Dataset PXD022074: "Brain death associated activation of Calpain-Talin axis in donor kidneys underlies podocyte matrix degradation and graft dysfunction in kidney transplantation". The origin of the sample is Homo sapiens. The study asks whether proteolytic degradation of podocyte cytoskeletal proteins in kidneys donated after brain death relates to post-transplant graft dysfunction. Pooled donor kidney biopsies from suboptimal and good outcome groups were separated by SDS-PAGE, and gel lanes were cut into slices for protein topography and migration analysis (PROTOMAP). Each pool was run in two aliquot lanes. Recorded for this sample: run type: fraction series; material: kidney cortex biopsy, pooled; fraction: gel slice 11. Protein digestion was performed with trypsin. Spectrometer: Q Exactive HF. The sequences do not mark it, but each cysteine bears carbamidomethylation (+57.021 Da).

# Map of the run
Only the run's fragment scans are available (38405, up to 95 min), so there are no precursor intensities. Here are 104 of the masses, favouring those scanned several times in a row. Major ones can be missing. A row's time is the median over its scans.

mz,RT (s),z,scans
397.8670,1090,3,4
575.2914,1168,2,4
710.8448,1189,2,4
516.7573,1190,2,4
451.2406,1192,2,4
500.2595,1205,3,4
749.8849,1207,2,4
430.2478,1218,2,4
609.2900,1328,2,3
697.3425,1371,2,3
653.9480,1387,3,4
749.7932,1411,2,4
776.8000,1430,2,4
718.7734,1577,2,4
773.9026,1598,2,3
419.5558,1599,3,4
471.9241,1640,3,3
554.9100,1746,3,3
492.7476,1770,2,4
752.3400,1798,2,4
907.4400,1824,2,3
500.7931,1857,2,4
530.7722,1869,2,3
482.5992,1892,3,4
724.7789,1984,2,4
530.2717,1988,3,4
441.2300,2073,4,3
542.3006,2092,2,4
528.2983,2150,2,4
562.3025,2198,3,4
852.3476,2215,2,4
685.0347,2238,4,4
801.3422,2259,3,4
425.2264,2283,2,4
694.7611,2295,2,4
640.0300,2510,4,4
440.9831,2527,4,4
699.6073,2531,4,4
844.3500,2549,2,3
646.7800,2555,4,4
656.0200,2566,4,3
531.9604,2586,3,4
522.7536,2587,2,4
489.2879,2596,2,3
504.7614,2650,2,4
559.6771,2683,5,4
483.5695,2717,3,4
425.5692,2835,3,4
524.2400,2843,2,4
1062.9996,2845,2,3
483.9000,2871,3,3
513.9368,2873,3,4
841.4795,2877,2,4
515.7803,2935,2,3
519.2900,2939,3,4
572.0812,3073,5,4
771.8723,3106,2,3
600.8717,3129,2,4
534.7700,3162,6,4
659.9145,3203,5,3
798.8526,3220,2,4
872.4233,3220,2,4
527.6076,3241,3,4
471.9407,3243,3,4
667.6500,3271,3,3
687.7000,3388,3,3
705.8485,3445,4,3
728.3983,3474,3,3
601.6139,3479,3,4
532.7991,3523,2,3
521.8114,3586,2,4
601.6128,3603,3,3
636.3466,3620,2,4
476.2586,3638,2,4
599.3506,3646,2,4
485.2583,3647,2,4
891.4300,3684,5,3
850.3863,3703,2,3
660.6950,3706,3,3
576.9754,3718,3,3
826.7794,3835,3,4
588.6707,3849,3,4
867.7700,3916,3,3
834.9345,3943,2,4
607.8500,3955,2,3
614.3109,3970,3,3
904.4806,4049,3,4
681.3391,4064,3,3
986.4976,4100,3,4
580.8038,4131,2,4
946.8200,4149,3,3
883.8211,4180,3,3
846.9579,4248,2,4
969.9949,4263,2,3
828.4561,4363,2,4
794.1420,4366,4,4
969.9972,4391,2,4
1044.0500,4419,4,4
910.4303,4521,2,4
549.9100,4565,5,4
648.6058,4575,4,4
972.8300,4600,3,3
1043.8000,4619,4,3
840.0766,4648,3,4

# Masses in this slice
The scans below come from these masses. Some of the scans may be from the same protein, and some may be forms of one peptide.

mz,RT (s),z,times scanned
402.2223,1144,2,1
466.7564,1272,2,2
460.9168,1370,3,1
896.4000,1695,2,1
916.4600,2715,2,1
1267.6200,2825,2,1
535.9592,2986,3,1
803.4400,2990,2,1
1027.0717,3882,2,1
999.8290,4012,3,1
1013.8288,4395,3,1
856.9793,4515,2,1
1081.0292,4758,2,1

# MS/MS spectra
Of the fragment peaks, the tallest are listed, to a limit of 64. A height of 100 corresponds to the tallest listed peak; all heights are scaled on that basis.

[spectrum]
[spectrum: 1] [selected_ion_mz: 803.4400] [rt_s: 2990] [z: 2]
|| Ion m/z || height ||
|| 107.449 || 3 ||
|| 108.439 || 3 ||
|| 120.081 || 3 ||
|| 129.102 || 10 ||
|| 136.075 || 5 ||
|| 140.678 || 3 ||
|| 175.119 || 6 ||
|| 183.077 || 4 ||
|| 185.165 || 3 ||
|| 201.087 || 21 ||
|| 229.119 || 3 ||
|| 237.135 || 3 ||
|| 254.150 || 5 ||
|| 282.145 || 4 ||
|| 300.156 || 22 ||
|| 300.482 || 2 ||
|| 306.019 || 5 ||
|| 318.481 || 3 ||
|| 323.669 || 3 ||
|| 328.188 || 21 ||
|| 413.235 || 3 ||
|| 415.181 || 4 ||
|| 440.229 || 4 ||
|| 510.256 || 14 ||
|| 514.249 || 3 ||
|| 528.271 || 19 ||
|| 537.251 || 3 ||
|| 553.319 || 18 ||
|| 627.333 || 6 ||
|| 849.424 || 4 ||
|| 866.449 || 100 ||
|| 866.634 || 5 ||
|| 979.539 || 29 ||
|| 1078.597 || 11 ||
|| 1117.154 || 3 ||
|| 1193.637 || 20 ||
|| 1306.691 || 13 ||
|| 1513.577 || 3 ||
First choice: EAVLDVIPTDIHQR (prob. 0.90)
Assigned peaks: 866.449 y7, 979.539 y8, 300.156 b3, 201.087 b2, 328.188 int. VLD, 1193.637 y10, 528.271 b5, 553.319 y4, 510.256 b5-H2O, 1306.691 y11, 1078.597 y9, 627.333 b6, 175.119 y1, 282.145 b3-H2O, 440.229 y3, 849.424 y7-NH3, 183.077 b2-H2O, 229.119 int. LD, 413.235 b4

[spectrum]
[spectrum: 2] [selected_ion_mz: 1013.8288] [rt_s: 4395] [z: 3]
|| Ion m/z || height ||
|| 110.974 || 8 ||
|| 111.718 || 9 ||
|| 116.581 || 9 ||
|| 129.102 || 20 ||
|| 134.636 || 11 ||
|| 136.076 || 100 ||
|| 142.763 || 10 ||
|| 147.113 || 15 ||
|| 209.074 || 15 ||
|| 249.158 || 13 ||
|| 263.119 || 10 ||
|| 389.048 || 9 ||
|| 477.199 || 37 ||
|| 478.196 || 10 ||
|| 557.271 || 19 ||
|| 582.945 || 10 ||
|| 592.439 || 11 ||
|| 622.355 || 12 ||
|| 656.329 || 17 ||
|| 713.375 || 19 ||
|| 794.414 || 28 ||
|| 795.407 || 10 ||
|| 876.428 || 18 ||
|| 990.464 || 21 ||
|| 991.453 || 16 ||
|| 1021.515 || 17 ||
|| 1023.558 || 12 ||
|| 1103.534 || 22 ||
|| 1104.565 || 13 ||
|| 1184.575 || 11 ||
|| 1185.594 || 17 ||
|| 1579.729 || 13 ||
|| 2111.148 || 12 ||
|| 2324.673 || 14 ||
First choice: (+42.01)-THYIVGYNLPSYEYLYNLGDQYALK (prob. 0.85) / none of these (prob. 0.15)
Assigned peaks: 136.076 imm. Y, 477.199 int. PSYE, 794.414 y7, 1103.534 b9, 990.464 b8, 129.102 y1-H2O, 713.375 b6, 557.271 b4, 876.428 b7, 656.329 b5, 1021.515 y9, 147.113 y1, 1579.729 b13, 622.355 y5, 1184.575 y10, 478.196 int. DQYA, 263.119 b2-H2O, 795.407 y13²⁺

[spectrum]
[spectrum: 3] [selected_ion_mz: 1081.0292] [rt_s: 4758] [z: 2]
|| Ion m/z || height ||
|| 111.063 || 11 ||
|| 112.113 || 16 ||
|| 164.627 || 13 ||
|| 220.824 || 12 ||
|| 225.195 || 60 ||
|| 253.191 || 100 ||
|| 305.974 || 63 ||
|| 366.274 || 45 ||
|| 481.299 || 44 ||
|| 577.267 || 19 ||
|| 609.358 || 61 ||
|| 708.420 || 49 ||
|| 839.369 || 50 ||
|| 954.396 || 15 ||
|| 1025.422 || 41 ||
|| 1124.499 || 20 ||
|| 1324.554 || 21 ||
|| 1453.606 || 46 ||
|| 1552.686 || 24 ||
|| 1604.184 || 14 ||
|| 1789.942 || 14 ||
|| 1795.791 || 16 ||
First choice: (+26.02)-ILLDQVEEAVADFDECIR (prob. 0.90)
Assigned peaks: 253.191 b2, 609.358 b5, 225.195 a2, 839.369 y6, 708.420 b6, 1453.606 y12, 366.274 b3, 481.299 b4, 1025.422 y8, 1552.686 y13, 1124.499 y9, 577.267 y4, 112.113 a1, 1795.791 y15, 954.396 y7

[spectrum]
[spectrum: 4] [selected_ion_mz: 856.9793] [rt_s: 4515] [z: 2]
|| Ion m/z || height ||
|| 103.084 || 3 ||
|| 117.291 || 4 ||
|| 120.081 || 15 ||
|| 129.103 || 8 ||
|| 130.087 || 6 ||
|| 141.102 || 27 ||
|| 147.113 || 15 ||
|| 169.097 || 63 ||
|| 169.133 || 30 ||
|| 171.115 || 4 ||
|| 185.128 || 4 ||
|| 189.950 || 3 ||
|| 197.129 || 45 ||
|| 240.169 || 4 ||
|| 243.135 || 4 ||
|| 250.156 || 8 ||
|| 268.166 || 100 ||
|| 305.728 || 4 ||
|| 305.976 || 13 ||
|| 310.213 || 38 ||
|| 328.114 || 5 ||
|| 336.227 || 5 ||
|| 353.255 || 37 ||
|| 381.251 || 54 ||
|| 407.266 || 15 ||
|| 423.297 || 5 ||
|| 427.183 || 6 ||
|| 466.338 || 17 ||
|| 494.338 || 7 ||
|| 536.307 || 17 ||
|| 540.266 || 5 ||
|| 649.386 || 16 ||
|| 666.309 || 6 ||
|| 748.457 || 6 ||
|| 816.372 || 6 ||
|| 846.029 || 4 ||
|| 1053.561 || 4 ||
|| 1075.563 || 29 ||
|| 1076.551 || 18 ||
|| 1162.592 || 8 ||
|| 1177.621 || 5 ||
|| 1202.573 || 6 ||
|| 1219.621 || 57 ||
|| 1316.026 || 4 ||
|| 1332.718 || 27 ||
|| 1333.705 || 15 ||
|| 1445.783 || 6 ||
First choice: APVILGSPDDVLEFLK (prob. 0.99)
Assigned peaks: 268.166 b3, 169.097 b2, 1219.621 y11, 381.251 b4, 197.129 int. PV, 310.213 int. PVI, 353.255 a4, 169.133 int. PV-CO, 1075.563 y9, 1332.718 y12, 141.102 a2, 536.307 y4, 466.338 a5, 649.386 y5, 120.081 imm. F, 407.266 y3, 147.113 y1, 250.156 b3-H2O, 1162.592 y10, 129.103 y1-H2O, 494.338 b5, 1445.783 y13, 1202.573 y11-NH3, 130.087 y1-NH3, 748.457 y6, 427.183 int. PDDV, 540.266 int. PDDVL, 328.114 int. PDD, 423.297 int. PVIL, 240.169 a3, 243.135 int. LE

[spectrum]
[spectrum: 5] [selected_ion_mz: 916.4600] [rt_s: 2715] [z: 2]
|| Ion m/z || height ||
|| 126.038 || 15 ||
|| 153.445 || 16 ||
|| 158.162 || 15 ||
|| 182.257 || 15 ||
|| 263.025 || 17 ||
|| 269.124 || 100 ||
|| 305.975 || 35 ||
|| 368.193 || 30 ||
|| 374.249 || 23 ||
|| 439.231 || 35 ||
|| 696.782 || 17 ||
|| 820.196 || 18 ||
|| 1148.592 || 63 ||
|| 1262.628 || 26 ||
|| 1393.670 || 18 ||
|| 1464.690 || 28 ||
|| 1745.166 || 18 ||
First choice: (+26.02)-NQVAMNPTNTVFDAKR (prob. 0.40) / none of these (prob. 0.60)
Assigned peaks: 269.124 b2, 1148.592 y10, 439.231 b4, 368.193 b3, 1464.690 y13, 1262.628 y11, 374.249 y3, 1393.670 y12

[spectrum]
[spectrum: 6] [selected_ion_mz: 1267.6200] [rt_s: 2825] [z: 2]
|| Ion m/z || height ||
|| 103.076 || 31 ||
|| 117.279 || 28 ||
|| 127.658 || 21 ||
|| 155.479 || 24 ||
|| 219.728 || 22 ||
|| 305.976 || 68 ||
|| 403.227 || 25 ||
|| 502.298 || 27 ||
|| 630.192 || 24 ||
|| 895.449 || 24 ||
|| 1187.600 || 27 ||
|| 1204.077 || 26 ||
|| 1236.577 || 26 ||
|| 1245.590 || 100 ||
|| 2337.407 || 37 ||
First choice: KVM(+15.99)ACPRCILTTVDPDTGVIDR at M+1 (prob. 0.40) / none of these (prob. 0.60)
Assigned peaks: 1187.600 y11, 502.298 y4, 403.227 y3

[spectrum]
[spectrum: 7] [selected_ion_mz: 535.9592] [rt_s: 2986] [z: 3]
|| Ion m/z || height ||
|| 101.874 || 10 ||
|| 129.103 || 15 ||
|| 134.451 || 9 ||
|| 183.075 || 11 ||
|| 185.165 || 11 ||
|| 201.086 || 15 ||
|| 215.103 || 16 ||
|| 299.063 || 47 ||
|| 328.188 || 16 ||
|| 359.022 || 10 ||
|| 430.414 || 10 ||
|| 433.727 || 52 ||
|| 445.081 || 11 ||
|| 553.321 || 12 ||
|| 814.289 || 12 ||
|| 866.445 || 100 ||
The same neutral mass as scan 1, at another charge and at about the same time. The peaks in common include that scan's b2, y4 and y7.
First choice: EAVLDVIPTDIHQR (prob. 0.60) / none of these (prob. 0.40)
Assigned peaks: 866.445 y7, 433.727 y7²⁺, 328.188 int. VLD, 215.103 int. DV, 201.086 b2, 553.321 y4, 183.075 b2-H2O

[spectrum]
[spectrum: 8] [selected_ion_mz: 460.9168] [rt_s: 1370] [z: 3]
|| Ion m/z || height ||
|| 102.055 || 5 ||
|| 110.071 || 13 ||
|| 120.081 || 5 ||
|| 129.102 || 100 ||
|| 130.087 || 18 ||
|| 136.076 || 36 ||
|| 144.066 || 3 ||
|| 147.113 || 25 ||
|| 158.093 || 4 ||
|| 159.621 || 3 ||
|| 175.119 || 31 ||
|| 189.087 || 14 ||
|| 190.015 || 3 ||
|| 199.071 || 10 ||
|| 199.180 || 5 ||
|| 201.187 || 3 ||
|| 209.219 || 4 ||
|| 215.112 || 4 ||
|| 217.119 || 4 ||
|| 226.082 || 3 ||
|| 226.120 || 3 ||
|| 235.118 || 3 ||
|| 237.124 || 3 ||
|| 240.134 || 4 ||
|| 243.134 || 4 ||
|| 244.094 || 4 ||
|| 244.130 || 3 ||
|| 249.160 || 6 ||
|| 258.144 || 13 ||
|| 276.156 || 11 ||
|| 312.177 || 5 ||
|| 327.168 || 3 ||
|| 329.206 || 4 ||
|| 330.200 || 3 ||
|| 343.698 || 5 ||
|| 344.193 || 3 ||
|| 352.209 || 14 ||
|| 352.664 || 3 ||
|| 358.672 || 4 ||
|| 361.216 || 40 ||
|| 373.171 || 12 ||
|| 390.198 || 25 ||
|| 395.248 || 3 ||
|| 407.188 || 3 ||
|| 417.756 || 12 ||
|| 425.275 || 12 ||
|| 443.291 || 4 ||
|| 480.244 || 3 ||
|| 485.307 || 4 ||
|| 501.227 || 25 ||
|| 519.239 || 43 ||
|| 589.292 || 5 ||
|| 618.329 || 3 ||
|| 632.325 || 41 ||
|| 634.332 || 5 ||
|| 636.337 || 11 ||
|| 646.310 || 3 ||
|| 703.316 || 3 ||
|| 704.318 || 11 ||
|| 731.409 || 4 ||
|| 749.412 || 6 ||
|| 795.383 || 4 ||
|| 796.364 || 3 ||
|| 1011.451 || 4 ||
First choice: LKKDTYIENEK (prob. 0.99)
Assigned peaks: 129.102 y1-H2O, 519.239 y4, 632.325 y5, 136.076 imm. Y, 501.227 y4-H2O, 147.113 y1, 390.198 y3, 130.087 y1-NH3, 258.144 y2-H2O, 373.171 y3-NH3, 276.156 y2, 749.412 b6, 102.055 imm. E, 634.332 y10²⁺, 1011.451 y8, 731.409 b6-H2O, 244.094 int. EN, 243.134 int. IE, 485.307 b4, 795.383 y6, 244.130 int. KD, 226.082 int. EN-H2O

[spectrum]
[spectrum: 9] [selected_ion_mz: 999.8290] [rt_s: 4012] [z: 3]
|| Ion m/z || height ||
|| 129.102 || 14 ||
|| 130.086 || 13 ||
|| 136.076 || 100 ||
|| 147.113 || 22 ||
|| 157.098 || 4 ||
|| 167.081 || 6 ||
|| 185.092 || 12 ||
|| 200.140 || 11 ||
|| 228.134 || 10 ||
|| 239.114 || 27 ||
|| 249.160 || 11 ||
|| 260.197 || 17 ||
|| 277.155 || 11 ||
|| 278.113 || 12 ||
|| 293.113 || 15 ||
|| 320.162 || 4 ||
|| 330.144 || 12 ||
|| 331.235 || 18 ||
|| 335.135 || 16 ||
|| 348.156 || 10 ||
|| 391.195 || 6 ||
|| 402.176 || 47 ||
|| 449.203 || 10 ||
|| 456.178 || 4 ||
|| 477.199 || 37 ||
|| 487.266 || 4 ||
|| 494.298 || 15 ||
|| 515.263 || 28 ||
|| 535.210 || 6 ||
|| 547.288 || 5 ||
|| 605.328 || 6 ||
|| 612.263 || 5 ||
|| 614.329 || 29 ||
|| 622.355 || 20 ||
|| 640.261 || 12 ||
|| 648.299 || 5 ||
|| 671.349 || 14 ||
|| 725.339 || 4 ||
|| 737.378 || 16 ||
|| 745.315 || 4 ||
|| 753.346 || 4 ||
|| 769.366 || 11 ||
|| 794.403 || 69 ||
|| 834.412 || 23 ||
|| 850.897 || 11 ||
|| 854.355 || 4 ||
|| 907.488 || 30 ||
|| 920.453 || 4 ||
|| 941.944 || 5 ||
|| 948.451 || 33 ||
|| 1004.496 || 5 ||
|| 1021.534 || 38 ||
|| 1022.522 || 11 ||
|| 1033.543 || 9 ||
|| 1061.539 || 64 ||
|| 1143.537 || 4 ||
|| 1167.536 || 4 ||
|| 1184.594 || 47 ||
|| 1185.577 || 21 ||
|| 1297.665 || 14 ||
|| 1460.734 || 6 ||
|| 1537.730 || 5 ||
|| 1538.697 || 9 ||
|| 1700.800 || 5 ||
Compared with scan 2, the neutral mass is about 42.00 Da lighter. Shared peaks include scan 2's y1, y5, y7, y9 and y10. Shifted by that mass: that scan's b4 to 515.263, b5 to 614.329, b7 to 834.412, b8 to 948.451, b9 to 1061.539.
First choice: THYIVGYNLPSYEYLYNLGDQYALK (prob. 0.99)
Assigned peaks: 136.076 imm. Y, 794.403 y7, 1061.539 b9, 402.176 b3, 1184.594 y10, 1021.534 y9, 477.199 int. PSYE, 948.451 b8, 907.488 y8, 614.329 b5, 515.263 b4, 239.114 b2, 834.412 b7, 147.113 y1, 622.355 y5, 331.235 y3, 260.197 y2, 335.135 int. GYN, 737.378 y6, 293.113 int. YE, 494.298 y4, 129.102 y1-H2O, 1297.665 y11, 671.349 b6, 130.086 y1-NH3, 278.113 int. YN, 330.144 int. PSY-H2O, 185.092 int. PS, 640.261 int. PSYEY, 769.366 b13²⁺, 850.897 b14²⁺, 200.140 int. NL-CO, 249.160 int. YI-CO, 277.155 int. YI, 348.156 int. PSY, 228.134 int. NL, 1033.543 a9, 1460.734 y12, 605.328 y5-NH3, 167.081 int. PS-H2O, 391.195 int. YNL, 1004.496 y9-NH3, 1537.730 b13, 1700.800 b14, 157.098 int. VG, 320.162 int. VGY, 456.178 int. YEY, 487.266 a4, 920.453 y15²⁺, 753.346 int. PSYEYL

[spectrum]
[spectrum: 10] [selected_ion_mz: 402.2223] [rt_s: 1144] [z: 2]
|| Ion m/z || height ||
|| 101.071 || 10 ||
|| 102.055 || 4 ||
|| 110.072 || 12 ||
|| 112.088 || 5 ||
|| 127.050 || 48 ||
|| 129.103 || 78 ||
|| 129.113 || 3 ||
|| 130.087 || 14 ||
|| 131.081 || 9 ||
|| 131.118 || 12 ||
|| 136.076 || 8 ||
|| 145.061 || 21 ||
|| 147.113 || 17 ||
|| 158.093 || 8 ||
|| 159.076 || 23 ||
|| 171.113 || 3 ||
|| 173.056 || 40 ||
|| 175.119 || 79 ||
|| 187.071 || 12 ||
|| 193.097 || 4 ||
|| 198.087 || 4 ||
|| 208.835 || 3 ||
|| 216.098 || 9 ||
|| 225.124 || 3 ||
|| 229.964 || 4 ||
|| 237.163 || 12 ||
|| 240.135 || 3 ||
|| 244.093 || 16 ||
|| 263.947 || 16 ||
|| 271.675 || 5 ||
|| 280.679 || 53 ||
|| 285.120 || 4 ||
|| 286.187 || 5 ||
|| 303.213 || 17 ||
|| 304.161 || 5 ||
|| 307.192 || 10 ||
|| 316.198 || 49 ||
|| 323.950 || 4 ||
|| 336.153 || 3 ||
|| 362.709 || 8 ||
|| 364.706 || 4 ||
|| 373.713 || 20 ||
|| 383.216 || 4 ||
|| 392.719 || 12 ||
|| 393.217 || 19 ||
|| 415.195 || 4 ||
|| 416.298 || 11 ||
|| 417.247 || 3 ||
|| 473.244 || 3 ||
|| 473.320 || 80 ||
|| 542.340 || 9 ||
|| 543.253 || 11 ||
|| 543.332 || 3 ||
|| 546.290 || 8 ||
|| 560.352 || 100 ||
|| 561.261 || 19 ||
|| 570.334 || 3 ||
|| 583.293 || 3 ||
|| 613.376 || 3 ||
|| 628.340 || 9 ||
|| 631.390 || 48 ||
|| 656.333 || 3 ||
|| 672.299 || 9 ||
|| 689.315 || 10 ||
First choice: GDASGLKR (prob. 0.99)
Assigned peaks: 560.352 y5, 473.320 y4, 175.119 y1, 280.679 y5²⁺, 316.198 y6²⁺, 631.390 y6, 173.056 b2, 159.076 int. AS, 145.061 a2, 373.713 y7²⁺, 393.217 precursor-H2O²⁺, 303.213 y2, 244.093 b3, 237.163 y4²⁺, 187.071 int. DA, 416.298 y3, 307.192 y6-H2O²⁺, 542.340 y5-H2O, 131.081 int. AS-CO, 216.098 a3, 158.093 y1-NH3, 271.675 y5-H2O²⁺, 112.088 imm. R-NH3, 286.187 y2-NH3, 364.706 y7-H2O²⁺, 171.113 int. GL, 129.113 imm. R, 613.376 y6-H2O

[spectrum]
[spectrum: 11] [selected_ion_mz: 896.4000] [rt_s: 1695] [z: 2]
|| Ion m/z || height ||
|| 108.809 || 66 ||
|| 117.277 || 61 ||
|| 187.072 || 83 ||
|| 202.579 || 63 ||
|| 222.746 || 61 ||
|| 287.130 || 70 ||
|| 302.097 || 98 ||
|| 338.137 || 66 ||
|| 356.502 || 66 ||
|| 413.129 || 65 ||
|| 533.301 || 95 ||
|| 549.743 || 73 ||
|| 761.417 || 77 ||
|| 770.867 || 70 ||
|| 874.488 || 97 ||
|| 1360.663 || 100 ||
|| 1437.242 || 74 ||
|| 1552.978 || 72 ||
First choice: GEDEEENNLEVRETK at M+1 (prob. 0.85) / GEDEEENN(+0.98)LEVRETK (prob. 0.05)
The extra dalton could be deamidation or an isotope peak.
Assigned peaks for the first candidate: 1360.663 y11, 302.097 b3, 874.488 y7, 533.301 y4, 187.072 b2, 761.417 y6, 413.129 b4-H2O

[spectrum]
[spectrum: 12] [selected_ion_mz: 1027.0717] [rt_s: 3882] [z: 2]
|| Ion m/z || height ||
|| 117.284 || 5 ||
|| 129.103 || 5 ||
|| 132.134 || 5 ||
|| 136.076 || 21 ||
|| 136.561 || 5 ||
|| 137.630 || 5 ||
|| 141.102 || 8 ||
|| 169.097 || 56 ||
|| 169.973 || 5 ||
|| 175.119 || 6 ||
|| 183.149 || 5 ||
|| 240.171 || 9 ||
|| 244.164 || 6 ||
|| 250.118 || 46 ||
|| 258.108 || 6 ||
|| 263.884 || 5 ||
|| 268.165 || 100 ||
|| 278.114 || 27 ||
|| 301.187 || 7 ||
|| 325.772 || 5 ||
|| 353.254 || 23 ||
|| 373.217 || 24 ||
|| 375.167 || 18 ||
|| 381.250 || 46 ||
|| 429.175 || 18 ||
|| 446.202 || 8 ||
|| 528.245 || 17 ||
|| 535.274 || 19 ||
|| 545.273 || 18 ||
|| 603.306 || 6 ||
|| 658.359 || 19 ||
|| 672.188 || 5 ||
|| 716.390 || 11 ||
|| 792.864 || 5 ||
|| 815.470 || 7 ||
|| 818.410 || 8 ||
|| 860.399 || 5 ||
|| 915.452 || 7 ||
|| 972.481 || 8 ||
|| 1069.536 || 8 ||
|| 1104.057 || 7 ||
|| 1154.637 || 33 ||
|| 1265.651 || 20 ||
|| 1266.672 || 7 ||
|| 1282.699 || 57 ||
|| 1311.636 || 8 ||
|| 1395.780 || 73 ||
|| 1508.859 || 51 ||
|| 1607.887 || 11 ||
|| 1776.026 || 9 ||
First choice: NYPAVIIQEPLVLTEPTR (prob. 0.99)
Assigned peaks: 268.165 int. PAV, 1395.780 y12, 1282.699 y11, 169.097 int. PA, 1508.859 y13, 250.118 a2, 381.250 int. PAVI, 1154.637 y10, 278.114 b2, 373.217 y3, 136.076 imm. Y, 1265.651 y11-NH3, 658.359 b6, 545.273 b5, 375.167 b3, 429.175 b4-NH3, 528.245 b5-NH3, 716.390 y6, 1776.026 y16, 446.202 b4, 141.102 int. PA-CO, 815.470 y7, 175.119 y1, 258.108 int. QE, 603.306 y5

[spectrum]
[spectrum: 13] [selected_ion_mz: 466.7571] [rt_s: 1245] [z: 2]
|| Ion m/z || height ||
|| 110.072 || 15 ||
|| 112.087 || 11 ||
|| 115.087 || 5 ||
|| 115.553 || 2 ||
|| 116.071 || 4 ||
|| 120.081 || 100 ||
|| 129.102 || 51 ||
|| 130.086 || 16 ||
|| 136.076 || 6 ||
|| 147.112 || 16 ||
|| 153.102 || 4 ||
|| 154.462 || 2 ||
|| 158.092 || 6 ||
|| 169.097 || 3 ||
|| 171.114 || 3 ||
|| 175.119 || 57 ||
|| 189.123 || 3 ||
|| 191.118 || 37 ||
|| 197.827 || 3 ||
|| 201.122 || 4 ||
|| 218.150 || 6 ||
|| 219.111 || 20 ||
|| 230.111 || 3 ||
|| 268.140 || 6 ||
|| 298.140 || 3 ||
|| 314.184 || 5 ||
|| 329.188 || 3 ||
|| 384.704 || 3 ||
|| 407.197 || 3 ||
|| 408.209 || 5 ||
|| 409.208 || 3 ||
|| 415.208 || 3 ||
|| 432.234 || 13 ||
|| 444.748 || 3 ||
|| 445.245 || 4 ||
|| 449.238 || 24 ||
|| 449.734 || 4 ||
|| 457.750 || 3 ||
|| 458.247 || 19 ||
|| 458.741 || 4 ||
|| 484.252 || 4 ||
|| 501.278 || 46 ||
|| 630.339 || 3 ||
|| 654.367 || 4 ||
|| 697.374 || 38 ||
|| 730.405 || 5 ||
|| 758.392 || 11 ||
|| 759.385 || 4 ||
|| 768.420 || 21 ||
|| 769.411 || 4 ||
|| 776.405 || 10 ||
First choice: FAGRPTQR (prob. 0.95)
Assigned peaks: 120.081 imm. F, 175.119 y1, 501.278 y4, 697.374 y6-NH3, 191.118 a2, 768.420 y7-NH3, 219.111 b2, 458.247 precursor-NH3²⁺, 432.234 b4, 112.087 imm. R-NH3, 758.392 b7, 158.092 y1-NH3, 484.252 y4-NH3, 630.339 b6, 384.704 y7-NH3²⁺, 415.208 b4-NH3, 457.750 precursor-H2O²⁺, 329.188 y5²⁺, 230.111 int. TQ

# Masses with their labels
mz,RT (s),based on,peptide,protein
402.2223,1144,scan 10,GDASGLKR,TOMM70
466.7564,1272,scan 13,FAGRPTQR,DMGDH
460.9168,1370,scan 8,LKKDTYIENEK,RPN1
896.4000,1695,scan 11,GEDEEENNLEVRETK at M+1,RPN1
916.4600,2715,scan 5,(+26.02)-NQVAMNPTNTVFDAKR (only a guess),"HSPA8, if the peptide is right"
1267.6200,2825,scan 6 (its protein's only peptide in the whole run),KVM(+15.99)ACPRCILTTVDPDTGVIDR at M+1 (only a guess),"MTARC2, if the peptide is right (rests on one peptide)"
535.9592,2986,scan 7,EAVLDVIPTDIHQR (uncertain),"FBP1, if the peptide is right"
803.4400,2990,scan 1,EAVLDVIPTDIHQR,FBP1
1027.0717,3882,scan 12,NYPAVIIQEPLVLTEPTR,DMGDH
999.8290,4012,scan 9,THYIVGYNLPSYEYLYNLGDQYALK,RPN1
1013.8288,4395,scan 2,(+42.01)-THYIVGYNLPSYEYLYNLGDQYALK,RPN1
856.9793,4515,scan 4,APVILGSPDDVLEFLK,FBP1
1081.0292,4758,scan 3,(+26.02)-ILLDQVEEAVADFDECIR,TOMM70

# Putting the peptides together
- Scans 1 and 4: 2 peptides of Fructose-1,6-bisphosphatase 1 (FBP1, P09467). These scans cover residues 301-330 of its 338 residues. Scan 7 may belong here too.
- Scans 2, 8, 9 and 11: 3 peptides of Dolichyl-diphosphooligosaccharide--protein glycosyltransferase subunit 1 (RPN1, P04843). These scans cover residues 90-104, 328-352 and 577-587 of its 607 residues.
- Scans 3 and 10: 2 peptides of Mitochondrial import receptor subunit TOM70 (TOMM70, O94826). These scans cover residues 72-79 and 412-429 of its 608 residues.
- Scans 12 and 13: 2 peptides of Dimethylglycine dehydrogenase, mitochondrial (DMGDH, Q9UI17). These scans cover residues 463-470 and 837-854 of its 866 residues.